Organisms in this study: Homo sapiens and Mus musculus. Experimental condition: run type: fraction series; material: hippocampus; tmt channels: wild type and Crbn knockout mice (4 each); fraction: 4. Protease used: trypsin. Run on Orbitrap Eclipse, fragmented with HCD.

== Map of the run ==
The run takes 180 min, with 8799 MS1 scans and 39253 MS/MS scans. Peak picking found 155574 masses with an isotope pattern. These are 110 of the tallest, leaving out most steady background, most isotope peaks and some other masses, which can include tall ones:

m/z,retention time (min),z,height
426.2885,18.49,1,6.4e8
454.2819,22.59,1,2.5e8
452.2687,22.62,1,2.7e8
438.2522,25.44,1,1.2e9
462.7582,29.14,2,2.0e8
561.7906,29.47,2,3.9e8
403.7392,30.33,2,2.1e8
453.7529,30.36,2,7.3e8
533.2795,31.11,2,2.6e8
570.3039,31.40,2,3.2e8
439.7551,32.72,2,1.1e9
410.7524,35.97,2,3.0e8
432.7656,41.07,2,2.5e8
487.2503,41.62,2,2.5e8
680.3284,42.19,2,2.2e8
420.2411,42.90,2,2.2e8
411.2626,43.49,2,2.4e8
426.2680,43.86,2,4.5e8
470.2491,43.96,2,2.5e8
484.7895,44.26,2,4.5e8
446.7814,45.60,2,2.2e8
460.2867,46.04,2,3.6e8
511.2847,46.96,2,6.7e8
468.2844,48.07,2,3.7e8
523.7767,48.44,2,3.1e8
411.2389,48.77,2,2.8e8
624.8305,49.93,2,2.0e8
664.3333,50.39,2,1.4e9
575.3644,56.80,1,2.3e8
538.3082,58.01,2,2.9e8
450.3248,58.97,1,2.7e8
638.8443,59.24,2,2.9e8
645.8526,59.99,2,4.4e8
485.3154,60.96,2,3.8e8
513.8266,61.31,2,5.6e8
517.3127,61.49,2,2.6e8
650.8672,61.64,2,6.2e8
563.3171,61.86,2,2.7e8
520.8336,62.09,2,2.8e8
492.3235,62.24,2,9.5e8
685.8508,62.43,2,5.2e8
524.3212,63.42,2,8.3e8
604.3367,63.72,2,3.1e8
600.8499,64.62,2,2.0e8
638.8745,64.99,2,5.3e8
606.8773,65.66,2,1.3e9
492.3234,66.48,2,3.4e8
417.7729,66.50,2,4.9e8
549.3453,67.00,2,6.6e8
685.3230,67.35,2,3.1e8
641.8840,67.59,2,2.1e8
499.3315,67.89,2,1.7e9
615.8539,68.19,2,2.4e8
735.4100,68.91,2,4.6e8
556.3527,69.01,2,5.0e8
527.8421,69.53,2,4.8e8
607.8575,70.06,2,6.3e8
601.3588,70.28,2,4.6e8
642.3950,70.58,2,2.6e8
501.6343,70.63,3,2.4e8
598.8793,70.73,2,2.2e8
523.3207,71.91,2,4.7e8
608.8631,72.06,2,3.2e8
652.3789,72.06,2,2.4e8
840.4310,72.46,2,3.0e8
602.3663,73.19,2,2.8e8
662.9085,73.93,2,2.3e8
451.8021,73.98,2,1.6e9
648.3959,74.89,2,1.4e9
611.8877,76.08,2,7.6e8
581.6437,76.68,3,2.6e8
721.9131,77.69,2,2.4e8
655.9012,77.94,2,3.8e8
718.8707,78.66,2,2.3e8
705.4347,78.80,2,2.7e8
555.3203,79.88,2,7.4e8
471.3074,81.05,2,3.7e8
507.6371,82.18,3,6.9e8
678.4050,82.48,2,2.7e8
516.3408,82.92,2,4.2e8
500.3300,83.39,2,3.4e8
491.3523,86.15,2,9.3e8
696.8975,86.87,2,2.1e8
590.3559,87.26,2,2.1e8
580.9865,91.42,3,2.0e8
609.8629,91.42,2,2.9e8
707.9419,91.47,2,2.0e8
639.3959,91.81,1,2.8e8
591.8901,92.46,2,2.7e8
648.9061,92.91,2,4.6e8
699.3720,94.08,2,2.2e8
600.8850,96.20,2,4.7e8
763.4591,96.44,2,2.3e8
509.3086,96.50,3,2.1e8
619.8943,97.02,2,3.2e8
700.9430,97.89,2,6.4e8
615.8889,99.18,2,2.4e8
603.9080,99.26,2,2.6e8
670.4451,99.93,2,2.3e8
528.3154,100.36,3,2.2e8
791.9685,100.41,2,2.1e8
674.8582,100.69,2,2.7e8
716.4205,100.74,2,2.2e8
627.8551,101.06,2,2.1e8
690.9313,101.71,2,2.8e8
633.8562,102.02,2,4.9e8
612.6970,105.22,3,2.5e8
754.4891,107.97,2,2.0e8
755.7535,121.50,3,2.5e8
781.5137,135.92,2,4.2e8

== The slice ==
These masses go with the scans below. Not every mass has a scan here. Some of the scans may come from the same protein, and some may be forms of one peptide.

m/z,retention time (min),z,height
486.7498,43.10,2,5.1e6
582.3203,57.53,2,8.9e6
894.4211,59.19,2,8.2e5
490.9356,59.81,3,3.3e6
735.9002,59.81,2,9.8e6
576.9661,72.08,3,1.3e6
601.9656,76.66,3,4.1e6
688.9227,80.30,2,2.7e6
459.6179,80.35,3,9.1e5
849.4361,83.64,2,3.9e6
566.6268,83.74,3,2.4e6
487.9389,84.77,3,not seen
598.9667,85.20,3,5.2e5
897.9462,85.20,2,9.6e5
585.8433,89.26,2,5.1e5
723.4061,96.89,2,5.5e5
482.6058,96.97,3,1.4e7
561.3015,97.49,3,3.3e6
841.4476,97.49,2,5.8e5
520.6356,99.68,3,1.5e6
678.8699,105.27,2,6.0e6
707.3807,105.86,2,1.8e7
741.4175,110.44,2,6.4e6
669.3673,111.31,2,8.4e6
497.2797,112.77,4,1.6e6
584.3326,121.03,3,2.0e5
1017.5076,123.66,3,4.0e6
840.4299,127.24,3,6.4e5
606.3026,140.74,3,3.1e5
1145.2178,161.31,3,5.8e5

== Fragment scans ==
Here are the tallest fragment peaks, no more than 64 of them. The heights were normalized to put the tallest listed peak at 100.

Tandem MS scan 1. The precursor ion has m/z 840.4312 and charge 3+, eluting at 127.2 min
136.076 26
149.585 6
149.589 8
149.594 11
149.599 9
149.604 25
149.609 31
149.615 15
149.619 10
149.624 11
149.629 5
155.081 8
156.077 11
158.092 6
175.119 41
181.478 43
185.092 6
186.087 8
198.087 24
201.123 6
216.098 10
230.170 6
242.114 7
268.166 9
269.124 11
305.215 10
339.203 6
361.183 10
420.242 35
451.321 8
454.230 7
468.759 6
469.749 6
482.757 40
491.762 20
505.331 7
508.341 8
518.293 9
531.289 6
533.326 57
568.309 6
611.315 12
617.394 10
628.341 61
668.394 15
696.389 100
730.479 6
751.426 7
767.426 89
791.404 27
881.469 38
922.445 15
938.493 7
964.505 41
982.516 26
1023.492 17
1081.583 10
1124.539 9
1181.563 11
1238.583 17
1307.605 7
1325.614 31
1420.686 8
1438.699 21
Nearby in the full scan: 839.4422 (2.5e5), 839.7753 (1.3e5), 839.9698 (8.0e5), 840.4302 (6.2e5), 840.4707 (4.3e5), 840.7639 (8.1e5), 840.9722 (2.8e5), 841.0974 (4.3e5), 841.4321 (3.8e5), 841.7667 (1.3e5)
Candidates: {"(+304.21)-DLYANTVLSGGTTMYPGIADR": 0.60, "(+304.21)-DLYANTVLSGGTTMYPGLADR": 0.40}
I/L variants: identical fragment masses.
Protein: Actin, cytoplasmic 1 (Actb, P60710) (or a close relative)
Interpreted peaks (best match): b3 = 696.39; b4 = 767.43; y6 = 628.34; b2 = 533.33; b6-H2O = 964.51; y1 = 175.12; b5 = 881.47; b1 = 420.24; y13 = 1325.61; y7 = 791.40; b6 = 982.52; immonium Y = 136.08; int. NT-H2O = 198.09; y14 = 1438.70; y12 = 1238.58; y9 = 1023.49; y8 = 922.45; a3 = 668.39; y6-NH3 = 611.32; y11 = 1181.56; b7 = 1081.58; y3 = 361.18; int. NT = 216.10; intact tag = 305.22; y10 = 1124.54; int. PGI = 268.17; y14-H2O = 1420.69; int. AN = 186.09; int. PG = 155.08; a2 = 505.33; y13-H2O = 1307.61; int. PGIAD = 454.23; int. PGIA = 339.20; y5 = 531.29; y1-NH3 = 158.09; int. TV = 201.12

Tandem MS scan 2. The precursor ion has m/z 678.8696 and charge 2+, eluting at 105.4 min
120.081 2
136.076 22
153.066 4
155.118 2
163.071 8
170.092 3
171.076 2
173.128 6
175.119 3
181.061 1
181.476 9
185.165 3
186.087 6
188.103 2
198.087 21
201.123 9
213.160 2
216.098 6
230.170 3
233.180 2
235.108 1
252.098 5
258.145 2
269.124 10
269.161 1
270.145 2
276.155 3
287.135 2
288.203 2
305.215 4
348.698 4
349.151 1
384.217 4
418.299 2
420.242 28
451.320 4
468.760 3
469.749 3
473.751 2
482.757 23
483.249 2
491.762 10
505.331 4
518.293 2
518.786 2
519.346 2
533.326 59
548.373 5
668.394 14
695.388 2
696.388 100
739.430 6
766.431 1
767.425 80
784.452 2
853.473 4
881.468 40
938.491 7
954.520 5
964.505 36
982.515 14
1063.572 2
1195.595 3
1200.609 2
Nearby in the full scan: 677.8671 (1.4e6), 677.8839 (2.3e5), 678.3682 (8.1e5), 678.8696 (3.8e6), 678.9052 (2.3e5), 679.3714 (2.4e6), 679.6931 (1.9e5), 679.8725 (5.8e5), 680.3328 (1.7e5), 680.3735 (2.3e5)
Candidates: {"(+304.21)-DLYANTVLSG": 0.99}
Protein: Actin, cytoplasmic 1 (Actb, P60710) (or a close relative)
Interpreted peaks: b3 = 696.39; b4 = 767.43; b2 = 533.33; b5 = 881.47; b6-H2O = 964.51; b1 = 420.24; immonium Y = 136.08; int. NT-H2O = 198.09; a3 = 668.39; b6 = 982.52; int. ANT-H2O = 269.12; int. TV = 201.12; y2 = 163.07; int. TV-CO = 173.13; int. NT = 216.10; a4 = 739.43; int. AN = 186.09; a6 = 954.52; a5 = 853.47; a2 = 505.33; intact tag = 305.22; int. VL-CO = 185.17; y3 = 276.16; y3-H2O = 258.15; int. NT-CO = 188.10; int. ANT = 287.14; b7-H2O = 1063.57; int. VL = 213.16; int. YA = 235.11; int. YAN = 349.15

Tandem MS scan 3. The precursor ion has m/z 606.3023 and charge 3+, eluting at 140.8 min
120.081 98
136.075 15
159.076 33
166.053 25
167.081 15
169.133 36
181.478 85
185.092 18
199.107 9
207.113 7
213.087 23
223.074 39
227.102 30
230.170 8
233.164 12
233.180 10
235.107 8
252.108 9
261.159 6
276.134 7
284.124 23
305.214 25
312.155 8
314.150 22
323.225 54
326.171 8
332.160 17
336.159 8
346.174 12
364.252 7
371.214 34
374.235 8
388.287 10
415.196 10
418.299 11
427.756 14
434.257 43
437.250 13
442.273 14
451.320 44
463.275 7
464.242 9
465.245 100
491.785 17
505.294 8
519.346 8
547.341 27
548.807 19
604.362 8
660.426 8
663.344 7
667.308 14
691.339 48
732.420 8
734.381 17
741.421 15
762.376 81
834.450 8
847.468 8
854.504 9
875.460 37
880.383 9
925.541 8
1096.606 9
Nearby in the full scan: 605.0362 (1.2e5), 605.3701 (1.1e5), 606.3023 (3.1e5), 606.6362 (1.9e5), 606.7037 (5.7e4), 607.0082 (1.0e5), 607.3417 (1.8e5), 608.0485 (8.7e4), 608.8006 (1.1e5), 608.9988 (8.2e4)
Candidates: {"(+304.21)-C(+57.02)PEALFQPSFLGM(+15.99)": 0.99}
Protein: Actin, cytoplasmic 1 (Actb, P60710) (or a close relative)
Interpreted peaks: b1 = 465.25; immonium F = 120.08; b4 = 762.38; b3 = 691.34; y2 = 223.07; b5 = 875.46; y2-CH4SO = 159.08; intact tag = 305.21; y1 = 166.05; int. PSF-H2O = 314.15; int. PSF = 332.16; a4 = 734.38; y6 = 667.31; a1 = 437.25; y3 = 336.16; a5 = 847.47; a3 = 663.34

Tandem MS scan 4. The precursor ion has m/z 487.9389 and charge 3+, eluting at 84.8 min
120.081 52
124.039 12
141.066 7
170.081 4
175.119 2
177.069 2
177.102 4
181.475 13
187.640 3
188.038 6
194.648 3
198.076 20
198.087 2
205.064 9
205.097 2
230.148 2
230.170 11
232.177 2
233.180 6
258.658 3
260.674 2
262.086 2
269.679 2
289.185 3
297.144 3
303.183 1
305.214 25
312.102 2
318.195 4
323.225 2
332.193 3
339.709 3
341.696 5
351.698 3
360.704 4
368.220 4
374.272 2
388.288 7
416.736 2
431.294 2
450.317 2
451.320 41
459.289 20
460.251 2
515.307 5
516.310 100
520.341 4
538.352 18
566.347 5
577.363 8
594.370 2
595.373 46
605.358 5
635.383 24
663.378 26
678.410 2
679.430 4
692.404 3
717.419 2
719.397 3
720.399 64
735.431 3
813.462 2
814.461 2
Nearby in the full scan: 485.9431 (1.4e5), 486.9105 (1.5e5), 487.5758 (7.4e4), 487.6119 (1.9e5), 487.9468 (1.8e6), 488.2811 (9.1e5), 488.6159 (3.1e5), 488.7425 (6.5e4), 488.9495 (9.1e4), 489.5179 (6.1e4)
Candidates: {"(+304.21)-PGGFGM(+15.99)GSK(+304.21)": 0.99}
Protein: Auxilin (Dnajc6, Q80TZ3)
Interpreted peaks: b3 = 516.31; b5 = 720.40; immonium F = 120.08; y3 = 595.37; y1 = 451.32; b4 = 663.38; intact tag = 305.21; a4 = 635.38; b2 = 459.29; y2 = 538.35; int. GM(+15.99) = 205.06; y3-H2O = 577.36; int. GF-CO = 177.10; y2-H2O = 520.34; a5 = 692.40; y5-CH4SO = 735.43; y3-H2O^2 = 289.19; y4-CH4SO = 678.41; int. GM(+15.99)-CO = 177.07; y2-H2O^2 = 260.67; y2^2 = 269.68; int. GF = 205.10; a1 = 374.27; a2 = 431.29; int. GM(+15.99)G = 262.09

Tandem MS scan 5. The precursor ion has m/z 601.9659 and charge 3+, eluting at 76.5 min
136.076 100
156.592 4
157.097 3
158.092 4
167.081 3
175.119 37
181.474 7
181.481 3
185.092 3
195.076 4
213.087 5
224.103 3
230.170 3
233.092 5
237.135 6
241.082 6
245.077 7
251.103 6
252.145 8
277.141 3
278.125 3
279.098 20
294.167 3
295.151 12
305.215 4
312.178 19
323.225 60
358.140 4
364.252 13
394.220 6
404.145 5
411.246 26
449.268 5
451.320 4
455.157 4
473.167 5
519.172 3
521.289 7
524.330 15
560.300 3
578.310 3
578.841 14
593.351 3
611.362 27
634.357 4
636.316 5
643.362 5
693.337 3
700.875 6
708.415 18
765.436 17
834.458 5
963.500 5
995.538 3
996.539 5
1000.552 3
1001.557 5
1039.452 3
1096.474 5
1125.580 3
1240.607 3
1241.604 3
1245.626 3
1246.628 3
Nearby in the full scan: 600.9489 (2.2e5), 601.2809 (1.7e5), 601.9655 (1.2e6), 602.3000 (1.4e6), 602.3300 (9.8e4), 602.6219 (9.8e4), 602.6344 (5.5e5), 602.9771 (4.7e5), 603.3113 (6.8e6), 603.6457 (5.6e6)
Candidates: {"(+304.21)-Q(-17.03)EYDESGPSIVHR": 0.70}
Protein: Actin, cytoplasmic 1 (Actb, P60710) (or a close relative), if the peptide is right
Interpreted peaks: immonium Y = 136.08; y1 = 175.12; y5 = 611.36; y3 = 411.25; int. YD = 279.10; y2 = 312.18; y6 = 708.42; y7 = 765.44; y4 = 524.33; y2-NH3 = 295.15; int. DE = 245.08; y3-NH3 = 394.22; int. VH = 237.14; int. YD-CO = 251.10; b7 = 1096.47; y9-H2O = 963.50; y8-H2O = 834.46; intact tag = 305.22; y2^2 = 156.59; y1-NH3 = 158.09; int. PS-H2O = 167.08; b6 = 1039.45; int. PS-CO = 157.10; int. PS = 185.09; y2-H2O = 294.17; y5-H2O = 593.35

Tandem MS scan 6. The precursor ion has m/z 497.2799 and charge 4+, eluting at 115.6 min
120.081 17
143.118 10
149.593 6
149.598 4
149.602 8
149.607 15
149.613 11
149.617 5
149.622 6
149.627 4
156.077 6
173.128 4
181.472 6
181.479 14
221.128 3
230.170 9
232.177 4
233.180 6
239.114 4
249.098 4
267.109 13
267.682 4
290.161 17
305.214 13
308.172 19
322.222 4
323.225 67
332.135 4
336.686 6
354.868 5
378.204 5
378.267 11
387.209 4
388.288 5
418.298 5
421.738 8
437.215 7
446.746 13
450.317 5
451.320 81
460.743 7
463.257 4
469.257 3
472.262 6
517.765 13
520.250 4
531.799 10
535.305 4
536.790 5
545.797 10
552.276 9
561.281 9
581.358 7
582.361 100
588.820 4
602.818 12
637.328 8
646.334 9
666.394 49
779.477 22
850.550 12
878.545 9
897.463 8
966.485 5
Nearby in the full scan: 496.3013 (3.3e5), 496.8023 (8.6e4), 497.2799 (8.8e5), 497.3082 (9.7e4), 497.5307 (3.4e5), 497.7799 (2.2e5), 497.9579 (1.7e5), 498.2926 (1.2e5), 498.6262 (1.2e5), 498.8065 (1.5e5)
Candidates: {"(+304.21)-GIHETTFNSIMK(+304.21)": 0.98}
Protein: Actin, cytoplasmic 1 (Actb, P60710) (or a close relative)
Interpreted peaks: y2 = 582.36; y1 = 451.32; immonium F = 120.08; intact tag = 305.21; b8^2 = 602.82; b7^2 = 545.80; b9^2 = 646.33; b9-H2O^2 = 637.33; b5^2 = 421.74; b6^2 = 472.26; b7-H2O^2 = 536.79; b6-H2O^2 = 463.26

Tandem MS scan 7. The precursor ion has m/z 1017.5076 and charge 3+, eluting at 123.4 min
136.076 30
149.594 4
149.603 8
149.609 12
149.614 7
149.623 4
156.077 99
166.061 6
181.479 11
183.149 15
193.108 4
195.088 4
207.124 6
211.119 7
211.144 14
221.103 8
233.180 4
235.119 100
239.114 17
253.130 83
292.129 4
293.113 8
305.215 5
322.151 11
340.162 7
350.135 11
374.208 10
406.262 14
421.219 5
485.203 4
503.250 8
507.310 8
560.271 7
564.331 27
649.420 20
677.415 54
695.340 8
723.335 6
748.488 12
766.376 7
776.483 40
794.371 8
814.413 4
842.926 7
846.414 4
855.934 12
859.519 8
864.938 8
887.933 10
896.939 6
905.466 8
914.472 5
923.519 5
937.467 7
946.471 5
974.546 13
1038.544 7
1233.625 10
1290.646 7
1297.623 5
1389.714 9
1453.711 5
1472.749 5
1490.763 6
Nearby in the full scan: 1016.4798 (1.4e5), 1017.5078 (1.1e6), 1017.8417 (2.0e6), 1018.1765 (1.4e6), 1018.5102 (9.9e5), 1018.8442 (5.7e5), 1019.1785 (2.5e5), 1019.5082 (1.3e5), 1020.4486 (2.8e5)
Candidates: {"(+304.21)-TTGIVM(+15.99)DSGDGVTHTVPIYEGYALPH": 0.99}
Protein: Actin, cytoplasmic 1 (Actb, P60710) (or a close relative)
Interpreted peaks: y2-H2O = 235.12; y1 = 156.08; y2 = 253.13; b4 = 677.42; b5 = 776.48; immonium Y = 136.08; b3 = 564.33; a4 = 649.42; int. TH = 239.11; int. PI-CO = 183.15; int. PI = 211.14; b1 = 406.26; b7-CH4SO = 974.55; a5 = 748.49; int. THT-H2O = 322.15; int. YEG = 350.14; b10-CH4SO = 1233.63; int. PIY = 374.21; b15-H2O^2 = 887.93; b12-CH4SO = 1389.71; int. PIYE = 503.25; b2 = 507.31; int. TH-H2O = 221.10; b6-CH4SO = 859.52; int. YE = 293.11; b11-CH4SO = 1290.65; b7 = 1038.54; int. PIYEG = 560.27; int. THT = 340.16; int. TH-CO = 211.12; b16-H2O^2 = 937.47; b13-CH4SO = 1490.76; int. PIYEGY = 723.34; b15^2 = 896.94; b12 = 1453.71; b6 = 923.52; intact tag = 305.22; b16^2 = 946.47; b10 = 1297.62; int. GYA = 292.13; b14^2 = 846.41

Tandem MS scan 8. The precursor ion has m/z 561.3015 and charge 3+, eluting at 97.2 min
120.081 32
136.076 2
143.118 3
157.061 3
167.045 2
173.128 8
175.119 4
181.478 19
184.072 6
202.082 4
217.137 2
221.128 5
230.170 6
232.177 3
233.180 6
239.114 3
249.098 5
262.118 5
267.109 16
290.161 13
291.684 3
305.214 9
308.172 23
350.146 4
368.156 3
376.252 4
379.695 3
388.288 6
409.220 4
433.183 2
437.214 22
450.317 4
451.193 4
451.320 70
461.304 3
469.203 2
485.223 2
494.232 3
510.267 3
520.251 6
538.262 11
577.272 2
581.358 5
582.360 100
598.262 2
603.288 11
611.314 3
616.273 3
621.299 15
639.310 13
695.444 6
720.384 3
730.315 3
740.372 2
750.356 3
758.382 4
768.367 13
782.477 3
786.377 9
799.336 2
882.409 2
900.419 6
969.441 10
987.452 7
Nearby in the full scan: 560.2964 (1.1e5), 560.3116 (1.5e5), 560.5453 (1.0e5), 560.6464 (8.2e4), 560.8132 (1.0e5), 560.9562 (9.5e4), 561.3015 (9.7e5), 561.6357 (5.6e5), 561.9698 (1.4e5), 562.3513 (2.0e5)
Relative to scan 6, this peptide measures about 304.21 Da lighter. Recurring here: scan 6's y1 and y2. Shifted by that mass, divided by the ion's charge: that scan's b9^2 to 494.23.
Candidates: {"GIHETTFNSIMK(+304.21)": 0.99}
Protein: Actin, cytoplasmic 1 (Actb, P60710) (or a close relative)
Interpreted peaks: y2 = 582.36; y1 = 451.32; immonium F = 120.08; b3 = 308.17; b4 = 437.21; int. HE = 267.11; b6-H2O = 621.30; b7-H2O = 768.37; b6 = 639.31; b3-H2O = 290.16; b5 = 538.26; b9-H2O = 969.44; intact tag = 305.21; b7 = 786.38; b9 = 987.45; y3 = 695.44; int. NS-H2O = 184.07; b5-H2O = 520.25; b8 = 900.42; int. HE-H2O = 249.10; int. FN = 262.12; int. NS = 202.08; a4 = 409.22; int. HET-H2O = 350.15; a7 = 758.38; int. HET = 368.16; a2 = 143.12; a6 = 611.31; int. HE-CO = 239.11; y2^2 = 291.68; b9^2 = 494.23; y4 = 782.48; a5 = 510.27; b8-H2O = 882.41; int. HETT = 469.20; b9-H2O^2 = 485.22

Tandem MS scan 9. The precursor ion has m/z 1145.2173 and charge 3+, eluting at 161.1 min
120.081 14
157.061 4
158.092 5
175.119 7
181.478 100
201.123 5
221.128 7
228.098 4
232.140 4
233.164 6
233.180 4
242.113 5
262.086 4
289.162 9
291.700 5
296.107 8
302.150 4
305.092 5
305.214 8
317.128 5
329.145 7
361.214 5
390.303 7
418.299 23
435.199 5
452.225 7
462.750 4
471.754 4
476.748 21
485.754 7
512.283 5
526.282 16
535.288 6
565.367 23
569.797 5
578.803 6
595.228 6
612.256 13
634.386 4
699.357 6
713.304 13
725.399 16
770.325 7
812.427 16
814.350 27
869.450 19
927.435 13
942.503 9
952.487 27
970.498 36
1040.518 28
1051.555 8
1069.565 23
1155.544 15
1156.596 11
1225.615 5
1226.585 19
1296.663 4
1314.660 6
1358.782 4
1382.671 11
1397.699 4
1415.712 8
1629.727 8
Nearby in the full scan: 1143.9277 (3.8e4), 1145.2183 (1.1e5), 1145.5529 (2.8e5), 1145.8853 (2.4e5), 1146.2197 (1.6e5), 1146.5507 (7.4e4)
Candidates: {"(+304.21)-LFC(+57.02)SGTVSSATFLESC(+57.02)GVADLITTC(+57.02)YGGR": 0.99}
Protein: Glycerol-3-phosphate dehydrogenase [NAD(+)], cytoplasmic (Gpd1, P13707)
Interpreted peaks: b6 = 970.50; y9 = 1040.52; y7 = 814.35; b6-H2O = 952.49; b2 = 565.37; b1 = 418.30; b7 = 1069.57; y11 = 1226.59; b5 = 869.45; b3 = 725.40; b4 = 812.43; y10 = 1155.54; immonium F = 120.08; y8 = 927.44; y6 = 713.30; y5 = 612.26; y13 = 1382.67; b8 = 1156.60; y3 = 289.16; a6 = 942.50; b7-H2O = 1051.56; intact tag = 305.21; y15 = 1629.73; b11 = 1415.71; y1 = 175.12; y4 = 452.23; a1 = 390.30; y5-NH3 = 595.23; b10 = 1314.66; int. TV = 201.12; b9-H2O = 1225.62; y1-NH3 = 158.09; int. C(+57.02)GV = 317.13; y4-NH3 = 435.20; int. C(+57.02)SG = 305.09; b10-H2O = 1296.66; b11-H2O = 1397.70; int. TC(+57.02) = 262.09; y2 = 232.14

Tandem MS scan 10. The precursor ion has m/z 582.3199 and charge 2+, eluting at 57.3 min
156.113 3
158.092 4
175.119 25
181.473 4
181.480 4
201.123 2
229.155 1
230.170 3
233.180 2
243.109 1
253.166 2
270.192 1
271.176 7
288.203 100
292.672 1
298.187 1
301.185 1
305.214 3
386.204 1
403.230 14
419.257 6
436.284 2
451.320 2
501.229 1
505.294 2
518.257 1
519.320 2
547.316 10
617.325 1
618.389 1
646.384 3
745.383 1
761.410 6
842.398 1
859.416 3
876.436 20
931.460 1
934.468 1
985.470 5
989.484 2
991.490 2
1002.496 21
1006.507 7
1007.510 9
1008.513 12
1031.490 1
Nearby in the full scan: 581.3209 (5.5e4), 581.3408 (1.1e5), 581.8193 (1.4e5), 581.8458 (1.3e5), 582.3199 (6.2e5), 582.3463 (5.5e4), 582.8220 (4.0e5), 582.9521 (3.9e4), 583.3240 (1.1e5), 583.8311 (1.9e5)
Candidates: {"(+304.21)-NQVDDIR": 0.99}
Protein: Auxilin (Dnajc6, Q80TZ3)
Interpreted peaks: y2 = 288.20; y1 = 175.12; b5 = 876.44; y3 = 403.23; b2 = 547.32; y2-NH3 = 271.18; b1 = 419.26; b4 = 761.41; y1-NH3 = 158.09; intact tag = 305.21; b5-NH3 = 859.42; b3 = 646.38; a2 = 519.32; y4 = 518.26; a3 = 618.39; y5 = 617.33; y6 = 745.38; y3-NH3 = 386.20; y2-H2O = 270.19; y4-NH3 = 501.23

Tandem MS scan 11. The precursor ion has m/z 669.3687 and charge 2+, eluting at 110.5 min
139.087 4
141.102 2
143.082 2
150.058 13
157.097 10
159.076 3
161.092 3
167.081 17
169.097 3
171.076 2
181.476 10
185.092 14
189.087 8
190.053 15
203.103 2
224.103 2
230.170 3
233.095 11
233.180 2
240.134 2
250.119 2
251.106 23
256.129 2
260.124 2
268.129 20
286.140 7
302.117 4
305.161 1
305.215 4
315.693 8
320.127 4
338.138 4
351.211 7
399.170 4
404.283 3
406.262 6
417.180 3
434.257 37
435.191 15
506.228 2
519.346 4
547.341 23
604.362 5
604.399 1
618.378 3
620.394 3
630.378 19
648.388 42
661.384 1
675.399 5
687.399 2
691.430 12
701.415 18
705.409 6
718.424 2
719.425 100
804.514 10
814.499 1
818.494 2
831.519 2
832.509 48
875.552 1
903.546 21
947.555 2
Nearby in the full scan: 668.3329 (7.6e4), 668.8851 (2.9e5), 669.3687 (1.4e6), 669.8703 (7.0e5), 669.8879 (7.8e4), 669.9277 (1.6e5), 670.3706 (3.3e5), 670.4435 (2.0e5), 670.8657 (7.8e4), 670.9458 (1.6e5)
Candidates: {"(+304.21)-EITALAPSTM": 0.99}
Protein: Actin, cytoplasmic 1 (Actb, P60710) (or a close relative)
Interpreted peaks: b4 = 719.43; b5 = 832.51; b3 = 648.39; b1 = 434.26; b2 = 547.34; y2 = 251.11; b6 = 903.55; int. PST-H2O = 268.13; b3-H2O = 630.38; b4-H2O = 701.42; int. PS-H2O = 167.08; y4 = 435.19; int. PS = 185.09; y1 = 150.06; a4 = 691.43; y2-H2O = 233.10; int. PS-CO = 157.10; a5 = 804.51; int. ST = 189.09; int. PST = 286.14; a1 = 406.26; y3 = 338.14; y3-H2O = 320.13; a2 = 519.35; intact tag = 305.22; int. AP = 169.10; int. ST-CO = 161.09; y4-H2O = 417.18; a3 = 620.39; int. AP-CO = 141.10; y5 = 506.23; int. ST-H2O = 171.08; int. APS = 256.13; b5-H2O = 814.50; a6 = 875.55

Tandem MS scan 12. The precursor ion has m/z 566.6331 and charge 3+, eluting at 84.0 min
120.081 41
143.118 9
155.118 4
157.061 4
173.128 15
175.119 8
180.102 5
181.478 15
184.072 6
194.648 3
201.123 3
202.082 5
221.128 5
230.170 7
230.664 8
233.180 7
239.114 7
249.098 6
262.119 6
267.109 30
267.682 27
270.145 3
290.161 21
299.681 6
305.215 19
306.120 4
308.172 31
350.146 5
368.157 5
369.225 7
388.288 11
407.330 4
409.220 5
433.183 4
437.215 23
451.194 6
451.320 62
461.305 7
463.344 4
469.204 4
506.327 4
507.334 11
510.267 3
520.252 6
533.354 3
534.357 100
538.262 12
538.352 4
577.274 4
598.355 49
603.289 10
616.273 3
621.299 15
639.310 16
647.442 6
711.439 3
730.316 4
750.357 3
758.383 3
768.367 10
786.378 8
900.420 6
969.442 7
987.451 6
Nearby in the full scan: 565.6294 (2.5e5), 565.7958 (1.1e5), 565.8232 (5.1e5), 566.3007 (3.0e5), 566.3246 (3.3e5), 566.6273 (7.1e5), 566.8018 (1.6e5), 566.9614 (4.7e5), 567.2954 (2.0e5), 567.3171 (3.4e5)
Compared with scan 8, this peptide measures about 15.99 Da heavier. Shared peaks include scan 8's b3, b4, b5, b6, b7, b8, b9 and y1. Moved by the same mass, divided by the ion's charge: that scan's y2 to 598.36, y2^2 to 299.68, y3 to 711.44.
Candidates: {"GIHETTFNSIM(+15.99)K(+304.21)": 0.99}
Protein: Actin, cytoplasmic 1 (Actb, P60710) (or a close relative)
Interpreted peaks: y2-CH4SO = 534.36; y1 = 451.32; y2 = 598.36; immonium F = 120.08; b3 = 308.17; int. HE = 267.11; y2-CH4SO^2 = 267.68; b4 = 437.22; b3-H2O = 290.16; intact tag = 305.22; b6 = 639.31; int. SI-CO = 173.13; b6-H2O = 621.30; b5 = 538.26; b7-H2O = 768.37; a2 = 143.12; b7 = 786.38; int. HE-CO = 239.11; b9-H2O = 969.44; y3-CH4SO = 647.44; int. NS-H2O = 184.07; b8 = 900.42; b5-H2O = 520.25; b9 = 987.45; int. HE-H2O = 249.10; int. FN = 262.12; y2^2 = 299.68; int. NS = 202.08; int. HET = 368.16; a4 = 409.22; int. HET-H2O = 350.15; int. HETT = 469.20; a7 = 758.38; y3 = 711.44; int. SI = 201.12; a5 = 510.27

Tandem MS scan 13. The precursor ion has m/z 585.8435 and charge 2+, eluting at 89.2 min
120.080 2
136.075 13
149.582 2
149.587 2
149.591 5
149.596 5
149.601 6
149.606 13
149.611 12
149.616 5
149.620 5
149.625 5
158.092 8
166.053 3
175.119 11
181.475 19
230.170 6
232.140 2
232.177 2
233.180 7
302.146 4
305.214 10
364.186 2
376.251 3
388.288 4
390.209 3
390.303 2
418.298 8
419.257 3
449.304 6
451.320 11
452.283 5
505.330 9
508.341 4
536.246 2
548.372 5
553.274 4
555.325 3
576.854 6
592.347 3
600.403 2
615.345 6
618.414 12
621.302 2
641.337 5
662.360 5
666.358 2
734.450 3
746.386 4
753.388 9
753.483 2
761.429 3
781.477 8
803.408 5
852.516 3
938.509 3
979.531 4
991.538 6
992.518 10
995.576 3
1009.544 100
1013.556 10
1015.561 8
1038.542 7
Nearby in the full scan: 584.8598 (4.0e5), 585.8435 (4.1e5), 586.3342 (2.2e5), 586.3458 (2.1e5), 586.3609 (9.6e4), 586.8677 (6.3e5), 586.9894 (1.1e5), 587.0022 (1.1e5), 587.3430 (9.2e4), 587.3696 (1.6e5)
Candidates: {"(+304.21)-LSLYASGR": 0.99}
Protein: Actin, cytoplasmic 1 (Actb, P60710) (or a close relative)
Interpreted peaks: immonium Y = 136.08; b3 = 618.41; y1 = 175.12; intact tag = 305.21; b2 = 505.33; y7 = 753.39; b1 = 418.30; b4 = 781.48; y1-NH3 = 158.09; y3-NH3 = 302.15; y5 = 553.27; y4 = 390.21; b5 = 852.52; y5-NH3 = 536.25; y2 = 232.14; a4 = 753.48; a1 = 390.30; y6 = 666.36; b3-H2O = 600.40; int. SLY = 364.19

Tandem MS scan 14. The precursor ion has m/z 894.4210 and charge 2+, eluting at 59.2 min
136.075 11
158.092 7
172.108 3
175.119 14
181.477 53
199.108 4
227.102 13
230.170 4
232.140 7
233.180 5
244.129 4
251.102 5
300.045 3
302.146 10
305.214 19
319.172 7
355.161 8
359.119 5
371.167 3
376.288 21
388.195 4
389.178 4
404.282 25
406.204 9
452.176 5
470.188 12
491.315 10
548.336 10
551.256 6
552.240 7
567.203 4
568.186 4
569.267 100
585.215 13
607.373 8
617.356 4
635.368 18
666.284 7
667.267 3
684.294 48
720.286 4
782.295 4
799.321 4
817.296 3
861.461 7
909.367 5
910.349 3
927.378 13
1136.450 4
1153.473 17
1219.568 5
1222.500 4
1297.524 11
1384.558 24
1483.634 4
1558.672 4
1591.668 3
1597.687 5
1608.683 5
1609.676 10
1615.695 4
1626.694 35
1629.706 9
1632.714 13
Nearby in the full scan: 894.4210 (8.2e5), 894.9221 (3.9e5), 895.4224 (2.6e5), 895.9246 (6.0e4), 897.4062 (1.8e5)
Candidates: {"(+304.21)-VSGSPEQDDYSSGR": 0.99}
Protein: RNA-binding protein 45 (Rbm45, Q8BHN5)
Interpreted peaks: y5 = 569.27; y6 = 684.29; b1 = 404.28; y13 = 1384.56; a1 = 376.29; intact tag = 305.21; b4 = 635.37; y10 = 1153.47; y1 = 175.12; y8 = 927.38; int. PE = 227.10; int. PEQDD = 585.22; int. PEQD = 470.19; immonium Y = 136.08; y12 = 1297.52; y3-NH3 = 302.15; b3 = 548.34; b2 = 491.32; y4 = 406.20; int. PEQ = 355.16; a4 = 607.37; y1-NH3 = 158.09; y3 = 319.17; b6 = 861.46; y6-H2O = 666.28; y2 = 232.14; y5-NH3 = 552.24; y5-H2O = 551.26; int. QDD = 359.12; y8-H2O = 909.37; int. YS = 251.10; b9 = 1219.57; y4-NH3 = 389.18; int. PE-CO = 199.11; y10-NH3 = 1136.45; y7-NH3 = 782.30; y7 = 799.32; y4-H2O = 388.20; y11-H2O = 1222.50; b4-H2O = 617.36; y6-NH3 = 667.27; y8-NH3 = 910.35

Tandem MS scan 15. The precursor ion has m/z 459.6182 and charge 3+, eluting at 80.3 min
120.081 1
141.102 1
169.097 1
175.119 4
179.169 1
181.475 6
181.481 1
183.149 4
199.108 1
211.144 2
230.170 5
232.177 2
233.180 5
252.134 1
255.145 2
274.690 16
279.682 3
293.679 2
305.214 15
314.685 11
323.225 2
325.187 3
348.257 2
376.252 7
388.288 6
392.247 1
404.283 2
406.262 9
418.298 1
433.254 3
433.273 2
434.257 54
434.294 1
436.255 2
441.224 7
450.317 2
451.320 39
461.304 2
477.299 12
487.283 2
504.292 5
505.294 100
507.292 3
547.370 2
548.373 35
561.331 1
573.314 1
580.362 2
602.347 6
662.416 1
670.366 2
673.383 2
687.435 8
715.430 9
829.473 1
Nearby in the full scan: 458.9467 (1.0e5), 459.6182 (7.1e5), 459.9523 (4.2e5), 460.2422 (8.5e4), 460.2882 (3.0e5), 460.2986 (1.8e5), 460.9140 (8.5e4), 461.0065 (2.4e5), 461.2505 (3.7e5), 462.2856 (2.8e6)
Candidates: {"(+304.21)-EAPLNPK(+304.21)": 0.99}
Protein: Actin, cytoplasmic 1 (Actb, P60710) (or a close relative)
Interpreted peaks: b2 = 505.29; b1 = 434.26; y1 = 451.32; y2 = 548.37; y2^2 = 274.69; intact tag = 305.21; a2 = 477.30; b4 = 715.43; a1 = 406.26; a4 = 687.44; b3 = 602.35; int. PL-CO = 183.15; int. PLN = 325.19; b2-H2O = 487.28; int. PL = 211.14; y3 = 662.42; int. AP = 169.10; b5 = 829.47; int. AP-CO = 141.10; y1-NH3 = 434.29

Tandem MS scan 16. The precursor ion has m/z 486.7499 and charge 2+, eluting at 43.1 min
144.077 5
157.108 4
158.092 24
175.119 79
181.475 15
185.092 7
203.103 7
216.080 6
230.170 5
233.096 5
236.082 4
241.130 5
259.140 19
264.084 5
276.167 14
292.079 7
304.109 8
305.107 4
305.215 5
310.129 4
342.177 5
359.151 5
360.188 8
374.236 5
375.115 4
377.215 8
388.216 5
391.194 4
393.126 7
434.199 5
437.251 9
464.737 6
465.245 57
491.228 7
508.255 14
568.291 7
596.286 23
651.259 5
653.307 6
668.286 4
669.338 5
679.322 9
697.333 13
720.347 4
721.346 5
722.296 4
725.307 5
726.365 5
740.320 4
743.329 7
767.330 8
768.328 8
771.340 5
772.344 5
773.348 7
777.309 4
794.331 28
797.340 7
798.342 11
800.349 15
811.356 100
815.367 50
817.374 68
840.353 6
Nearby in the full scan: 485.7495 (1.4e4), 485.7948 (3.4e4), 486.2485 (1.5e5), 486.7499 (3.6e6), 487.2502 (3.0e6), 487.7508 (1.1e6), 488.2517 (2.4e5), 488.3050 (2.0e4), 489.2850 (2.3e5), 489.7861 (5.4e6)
Candidates: no reliable match

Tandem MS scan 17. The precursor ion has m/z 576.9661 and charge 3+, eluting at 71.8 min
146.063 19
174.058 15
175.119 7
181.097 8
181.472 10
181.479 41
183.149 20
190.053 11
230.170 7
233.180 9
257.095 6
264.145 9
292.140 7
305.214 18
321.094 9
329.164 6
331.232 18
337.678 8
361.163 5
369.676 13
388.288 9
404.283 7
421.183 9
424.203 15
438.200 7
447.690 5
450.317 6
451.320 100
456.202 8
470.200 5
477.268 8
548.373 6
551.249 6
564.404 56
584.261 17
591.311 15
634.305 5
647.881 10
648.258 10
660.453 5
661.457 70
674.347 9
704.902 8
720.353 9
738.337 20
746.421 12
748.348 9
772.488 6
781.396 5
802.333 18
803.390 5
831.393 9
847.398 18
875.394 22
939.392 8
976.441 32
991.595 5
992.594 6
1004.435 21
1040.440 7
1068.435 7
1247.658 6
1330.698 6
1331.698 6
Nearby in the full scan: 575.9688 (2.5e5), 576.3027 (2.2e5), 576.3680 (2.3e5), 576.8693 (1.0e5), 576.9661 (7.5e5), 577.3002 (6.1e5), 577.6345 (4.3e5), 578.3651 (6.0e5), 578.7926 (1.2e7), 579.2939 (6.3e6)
Candidates: {"(+42.01)-MM(+15.99)NGRPGHEPLK(+304.21)": 0.80, "(+42.01)-M(+15.99)MNGRPGHEPLK(+304.21)": 0.20}
Positional isomers that this scan does not fully resolve.
Protein: NADH dehydrogenase [ubiquinone] 1 subunit C2 (Ndufc2, Q9CQ54)
Interpreted peaks (best match): y1 = 451.32; y3 = 661.46; y2 = 564.40; b8-CH4SO = 875.39; b9-CH4SO = 1004.44; b7-CH4SO = 738.34; a1 = 146.06; y3^2 = 331.23; b7 = 802.33; intact tag = 305.21; b5-CH4SO = 584.26; b1 = 174.06; y9^2 = 647.88; b5 = 648.26; int. PGHE = 421.18; b2 = 321.09; b8 = 939.39; y10^2 = 704.90; int. PGH = 292.14; b9 = 1068.44; a9 = 1040.44; y4-H2O = 772.49; b2-CH4SO = 257.10; b8^2 = 470.20

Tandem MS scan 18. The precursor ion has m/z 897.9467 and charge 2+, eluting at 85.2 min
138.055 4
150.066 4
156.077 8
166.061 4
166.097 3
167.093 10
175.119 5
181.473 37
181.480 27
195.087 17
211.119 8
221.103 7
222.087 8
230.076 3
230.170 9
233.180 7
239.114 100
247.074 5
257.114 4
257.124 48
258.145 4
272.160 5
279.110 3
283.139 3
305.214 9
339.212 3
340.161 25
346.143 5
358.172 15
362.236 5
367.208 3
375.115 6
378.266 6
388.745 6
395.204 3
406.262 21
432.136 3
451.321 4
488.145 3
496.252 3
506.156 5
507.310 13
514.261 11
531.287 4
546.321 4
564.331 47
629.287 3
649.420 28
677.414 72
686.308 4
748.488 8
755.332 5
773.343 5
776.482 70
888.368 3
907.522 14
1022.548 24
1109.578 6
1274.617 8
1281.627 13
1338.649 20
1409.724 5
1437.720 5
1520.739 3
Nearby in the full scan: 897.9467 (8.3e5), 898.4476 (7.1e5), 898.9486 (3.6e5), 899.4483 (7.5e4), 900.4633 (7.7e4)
Compared with scan 7, this peptide measures about 1255.62 Da lighter. Shared peaks include that scan's b1, b2, b3, b4 and b5.
Candidates: {"(+304.21)-TTGIVMDSGDGVTHT": 0.99}
Protein: Actin, cytoplasmic 1 (Actb, P60710) (or a close relative)
Interpreted peaks: y2-H2O = 239.11; b4 = 677.41; b5 = 776.48; y2 = 257.12; b3 = 564.33; a4 = 649.42; y3-H2O = 340.16; b7 = 1022.55; b1 = 406.26; b11 = 1338.65; y3 = 358.17; b6 = 907.52; b2 = 507.31; b10 = 1281.63; y5 = 514.26; intact tag = 305.21; a5 = 748.49; b8 = 1109.58; int. DSGD = 375.12; a1 = 378.27; y8 = 773.34; b12 = 1437.72; int. TGI = 272.16; int. VMD = 346.14; int. MD = 247.07; a12 = 1409.72; y8-H2O = 755.33; y7 = 686.31; b3-H2O = 546.32; int. GVT = 258.15; y6 = 629.29; y5-H2O = 496.25; int. GVTH = 395.20; y9 = 888.37; int. GDG = 230.08

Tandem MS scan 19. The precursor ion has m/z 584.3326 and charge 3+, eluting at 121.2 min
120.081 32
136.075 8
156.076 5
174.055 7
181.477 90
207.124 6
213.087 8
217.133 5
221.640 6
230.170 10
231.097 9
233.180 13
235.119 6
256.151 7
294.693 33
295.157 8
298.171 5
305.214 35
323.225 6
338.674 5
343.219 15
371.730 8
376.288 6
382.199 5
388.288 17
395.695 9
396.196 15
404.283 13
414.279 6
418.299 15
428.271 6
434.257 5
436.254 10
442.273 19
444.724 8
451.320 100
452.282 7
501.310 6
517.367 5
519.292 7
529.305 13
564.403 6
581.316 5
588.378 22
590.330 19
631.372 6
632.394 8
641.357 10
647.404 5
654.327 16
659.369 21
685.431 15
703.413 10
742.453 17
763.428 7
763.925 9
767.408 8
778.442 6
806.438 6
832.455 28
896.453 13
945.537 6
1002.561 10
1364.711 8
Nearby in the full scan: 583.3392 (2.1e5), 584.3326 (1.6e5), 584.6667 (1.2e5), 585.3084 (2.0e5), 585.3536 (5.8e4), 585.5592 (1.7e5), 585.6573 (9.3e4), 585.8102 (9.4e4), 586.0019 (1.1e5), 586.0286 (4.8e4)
Candidates: {"(+304.21)-MM(+15.99)ALELGPHK(+304.21)": 0.95}
Protein: L-xylulose reductase (Dcxr, Q91X52)
Interpreted peaks: y1 = 451.32; intact tag = 305.21; y2^2 = 294.69; b5-CH4SO = 832.46; y2 = 588.38; b3-CH4SO = 590.33; y4 = 742.45; b3 = 654.33; y3 = 685.43; y3^2 = 343.22; b5 = 896.45; b7-CH4SO = 1002.56; b1 = 436.25; b4-CH4SO = 703.41; y4^2 = 371.73; b4 = 767.41; b2-CH4SO = 519.29; b6-CH4SO = 945.54; y5^2 = 428.27

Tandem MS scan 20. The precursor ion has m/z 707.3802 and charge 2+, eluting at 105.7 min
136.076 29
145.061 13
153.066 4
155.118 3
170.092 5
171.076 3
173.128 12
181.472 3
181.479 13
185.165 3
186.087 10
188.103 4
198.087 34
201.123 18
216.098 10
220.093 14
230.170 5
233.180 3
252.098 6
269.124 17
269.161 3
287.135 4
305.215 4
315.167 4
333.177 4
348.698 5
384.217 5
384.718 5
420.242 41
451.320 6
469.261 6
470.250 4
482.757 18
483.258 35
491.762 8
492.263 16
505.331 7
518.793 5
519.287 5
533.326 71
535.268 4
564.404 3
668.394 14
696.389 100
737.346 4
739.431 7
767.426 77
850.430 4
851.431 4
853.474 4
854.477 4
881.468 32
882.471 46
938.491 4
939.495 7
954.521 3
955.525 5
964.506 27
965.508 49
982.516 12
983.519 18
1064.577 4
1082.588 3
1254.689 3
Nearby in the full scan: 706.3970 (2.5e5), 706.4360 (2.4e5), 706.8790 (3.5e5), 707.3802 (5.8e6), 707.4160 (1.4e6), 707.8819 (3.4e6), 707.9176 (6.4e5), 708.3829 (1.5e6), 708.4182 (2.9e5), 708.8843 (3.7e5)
Against scan 2, the neutral mass is about 57.02 Da heavier. The peaks in common include scan 2's b1, b2, b3, b4, b5 and b6. Moved by the same mass: that scan's y2 to 220.09 (y3 here), y3 to 333.18 (y4 here).
Candidates: {"(+304.21)-DLYANTVLSGG": 0.99}
Protein: Actin, cytoplasmic 1 (Actb, P60710) (or a close relative)
Interpreted peaks: b3 = 696.39; b4 = 767.43; b2 = 533.33; b1 = 420.24; int. NT-H2O = 198.09; b5 = 881.47; immonium Y = 136.08; b6-H2O = 964.51; int. TV = 201.12; int. ANT-H2O = 269.12; y3 = 220.09; a3 = 668.39; int. SG = 145.06; b6 = 982.52; int. TV-CO = 173.13; int. NT = 216.10; int. AN = 186.09; a2 = 505.33; a4 = 739.43; a5+i = 854.48; intact tag = 305.22; y4 = 333.18; int. NT-CO = 188.10; a5 = 853.47; int. ANT = 287.14; y4-H2O = 315.17; a6 = 954.52

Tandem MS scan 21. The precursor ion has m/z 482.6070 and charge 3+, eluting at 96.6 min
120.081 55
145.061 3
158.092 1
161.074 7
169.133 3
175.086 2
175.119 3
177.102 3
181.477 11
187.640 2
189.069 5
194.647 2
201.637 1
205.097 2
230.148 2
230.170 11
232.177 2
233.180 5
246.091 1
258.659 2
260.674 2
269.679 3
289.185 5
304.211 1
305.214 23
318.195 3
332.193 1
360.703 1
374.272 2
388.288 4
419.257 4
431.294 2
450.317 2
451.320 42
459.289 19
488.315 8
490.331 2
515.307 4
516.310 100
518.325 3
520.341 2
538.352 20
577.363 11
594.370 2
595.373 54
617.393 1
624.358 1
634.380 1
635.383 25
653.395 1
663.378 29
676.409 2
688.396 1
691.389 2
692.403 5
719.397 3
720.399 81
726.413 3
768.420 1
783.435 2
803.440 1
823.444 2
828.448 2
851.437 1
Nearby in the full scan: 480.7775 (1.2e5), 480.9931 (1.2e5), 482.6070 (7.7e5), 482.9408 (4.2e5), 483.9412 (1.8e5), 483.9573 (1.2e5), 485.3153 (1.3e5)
Relative to scan 4, the neutral mass is about 16.00 Da lighter. Recurring here: scan 4's b2, b3, b4, b5, y1, y2, y2^2 and y3.
Candidates: {"(+304.21)-PGGFGMGSK(+304.21)": 0.99}
Protein: Auxilin (Dnajc6, Q80TZ3)
Interpreted peaks: b3 = 516.31; b5 = 720.40; immonium F = 120.08; y3 = 595.37; y1 = 451.32; b4 = 663.38; a4 = 635.38; intact tag = 305.21; y2 = 538.35; b2 = 459.29; y3-H2O = 577.36; a3 = 488.32; int. GM-CO = 161.07; y3-H2O^2 = 289.19; int. GM = 189.07; a5 = 692.40; y2^2 = 269.68; y4 = 726.41; int. GF-CO = 177.10; int. GS = 145.06; y5 = 783.44; y2-H2O^2 = 260.67; a1 = 374.27; y2-H2O = 520.34; a6 = 823.44; int. GF = 205.10; a2 = 431.29; int. GMG = 246.09; b6 = 851.44

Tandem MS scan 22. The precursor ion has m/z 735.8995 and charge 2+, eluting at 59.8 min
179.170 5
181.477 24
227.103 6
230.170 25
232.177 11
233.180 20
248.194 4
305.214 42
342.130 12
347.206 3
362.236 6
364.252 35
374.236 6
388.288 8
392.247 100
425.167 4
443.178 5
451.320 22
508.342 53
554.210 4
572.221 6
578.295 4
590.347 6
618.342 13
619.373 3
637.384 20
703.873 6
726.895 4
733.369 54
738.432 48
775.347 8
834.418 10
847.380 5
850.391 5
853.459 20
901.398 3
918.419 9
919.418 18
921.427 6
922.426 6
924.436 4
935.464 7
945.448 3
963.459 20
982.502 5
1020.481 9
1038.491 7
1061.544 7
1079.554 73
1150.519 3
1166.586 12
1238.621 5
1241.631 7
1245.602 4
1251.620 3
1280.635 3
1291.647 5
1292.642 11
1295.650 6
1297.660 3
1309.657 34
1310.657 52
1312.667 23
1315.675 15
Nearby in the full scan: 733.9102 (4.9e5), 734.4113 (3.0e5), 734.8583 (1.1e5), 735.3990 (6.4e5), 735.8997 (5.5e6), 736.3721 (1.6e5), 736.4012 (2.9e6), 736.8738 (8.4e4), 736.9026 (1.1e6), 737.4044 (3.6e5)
Candidates: {"(+304.21)-SPEN(+0.98)TEGK(+304.21)": 0.99}
Protein: Isoform 2 of High mobility group nucleosome-binding domain-containing protein 3 (Hmgn3, Q9DCB1-2) (or a close relative)
Interpreted peaks: b1 = 392.25; y7 = 1079.55; b4 = 733.37; y2 = 508.34; y4 = 738.43; intact tag = 305.21; a1 = 364.25; y1 = 451.32; b6 = 963.46; y3 = 637.38; y5 = 853.46; b3 = 618.34; int. PEN(+0.98) = 342.13; b5 = 834.42; b7 = 1020.48; y7-H2O = 1061.54; a6 = 935.46; int. PEN(+0.98)TE = 572.22; int. PE = 227.10; a3 = 590.35; int. PEN(+0.98)T = 443.18; y6 = 982.50; precursor-H2O^2 = 726.90; y3-H2O = 619.37; b6-H2O = 945.45

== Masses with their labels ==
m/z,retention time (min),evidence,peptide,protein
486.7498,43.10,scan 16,unknown,-
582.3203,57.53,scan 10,(+304.21)-NQVDDIR,Dnajc6
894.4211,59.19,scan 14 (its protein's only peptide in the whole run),(+304.21)-VSGSPEQDDYSSGR,Rbm45 (rests on one peptide)
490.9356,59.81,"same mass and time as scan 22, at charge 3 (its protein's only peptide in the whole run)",(+304.21)-SPEN(+0.98)TEGK(+304.21),Hmgn3 (or a close relative) (rests on one peptide)
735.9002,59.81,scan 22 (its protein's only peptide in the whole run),(+304.21)-SPEN(+0.98)TEGK(+304.21),Hmgn3 (or a close relative) (rests on one peptide)
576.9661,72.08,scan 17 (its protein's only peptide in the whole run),(+42.01)-MM(+15.99)NGRPGHEPLK(+304.21) (site uncertain),Ndufc2 (rests on one peptide)
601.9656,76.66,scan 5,(+304.21)-Q(-17.03)EYDESGPSIVHR (uncertain),"Actb (or a close relative), if the peptide is right"
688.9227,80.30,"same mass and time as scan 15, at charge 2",(+304.21)-EAPLNPK(+304.21),Actb (or a close relative)
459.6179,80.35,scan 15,(+304.21)-EAPLNPK(+304.21),Actb (or a close relative)
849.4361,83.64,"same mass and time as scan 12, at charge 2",GIHETTFNSIM(+15.99)K(+304.21),Actb (or a close relative)
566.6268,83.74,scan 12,GIHETTFNSIM(+15.99)K(+304.21),Actb (or a close relative)
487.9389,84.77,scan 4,(+304.21)-PGGFGM(+15.99)GSK(+304.21),Dnajc6
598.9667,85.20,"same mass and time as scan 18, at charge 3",(+304.21)-TTGIVMDSGDGVTHT,Actb (or a close relative)
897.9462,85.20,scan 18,(+304.21)-TTGIVMDSGDGVTHT,Actb (or a close relative)
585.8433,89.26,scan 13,(+304.21)-LSLYASGR,Actb (or a close relative)
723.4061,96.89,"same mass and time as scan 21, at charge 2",(+304.21)-PGGFGMGSK(+304.21),Dnajc6
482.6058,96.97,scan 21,(+304.21)-PGGFGMGSK(+304.21),Dnajc6
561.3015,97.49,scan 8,GIHETTFNSIMK(+304.21),Actb (or a close relative)
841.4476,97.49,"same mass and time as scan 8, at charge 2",GIHETTFNSIMK(+304.21),Actb (or a close relative)
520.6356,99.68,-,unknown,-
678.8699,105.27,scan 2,(+304.21)-DLYANTVLSG,Actb (or a close relative)
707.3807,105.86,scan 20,(+304.21)-DLYANTVLSGG,Actb (or a close relative)
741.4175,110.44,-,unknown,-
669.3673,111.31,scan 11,(+304.21)-EITALAPSTM,Actb (or a close relative)
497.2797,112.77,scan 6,(+304.21)-GIHETTFNSIMK(+304.21),Actb (or a close relative)
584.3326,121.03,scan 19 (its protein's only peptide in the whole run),(+304.21)-MM(+15.99)ALELGPHK(+304.21),Dcxr (rests on one peptide)
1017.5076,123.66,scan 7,(+304.21)-TTGIVM(+15.99)DSGDGVTHTVPIYEGYALPH,Actb (or a close relative)
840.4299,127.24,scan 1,(+304.21)-DLYANTVLSGGTTMYPGIADR (I or L uncertain),Actb (or a close relative)
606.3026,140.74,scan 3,(+304.21)-C(+57.02)PEALFQPSFLGM(+15.99),Actb (or a close relative)
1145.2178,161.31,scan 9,(+304.21)-LFC(+57.02)SGTVSSATFLESC(+57.02)GVADLITTC(+57.02)YGGR,Gpd1

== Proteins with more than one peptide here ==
- Scans 1, 2, 3, 6, 7, 8, 11, 12, 13, 15, 18 and 20: 10 peptides of Actin, cytoplasmic 1 (Actb, P60710). These scans cover residues 107-113, 140-173, 257-269, 273-284, 292-312 and 316-325 of its 375 residues. Each could also come from a close relative. Scan 5 may belong here too.
- Scans 4, 10 and 21: 2 peptides of Auxilin (Dnajc6, Q80TZ3). These scans cover residues 114-120 and 670-678 of its 938 residues.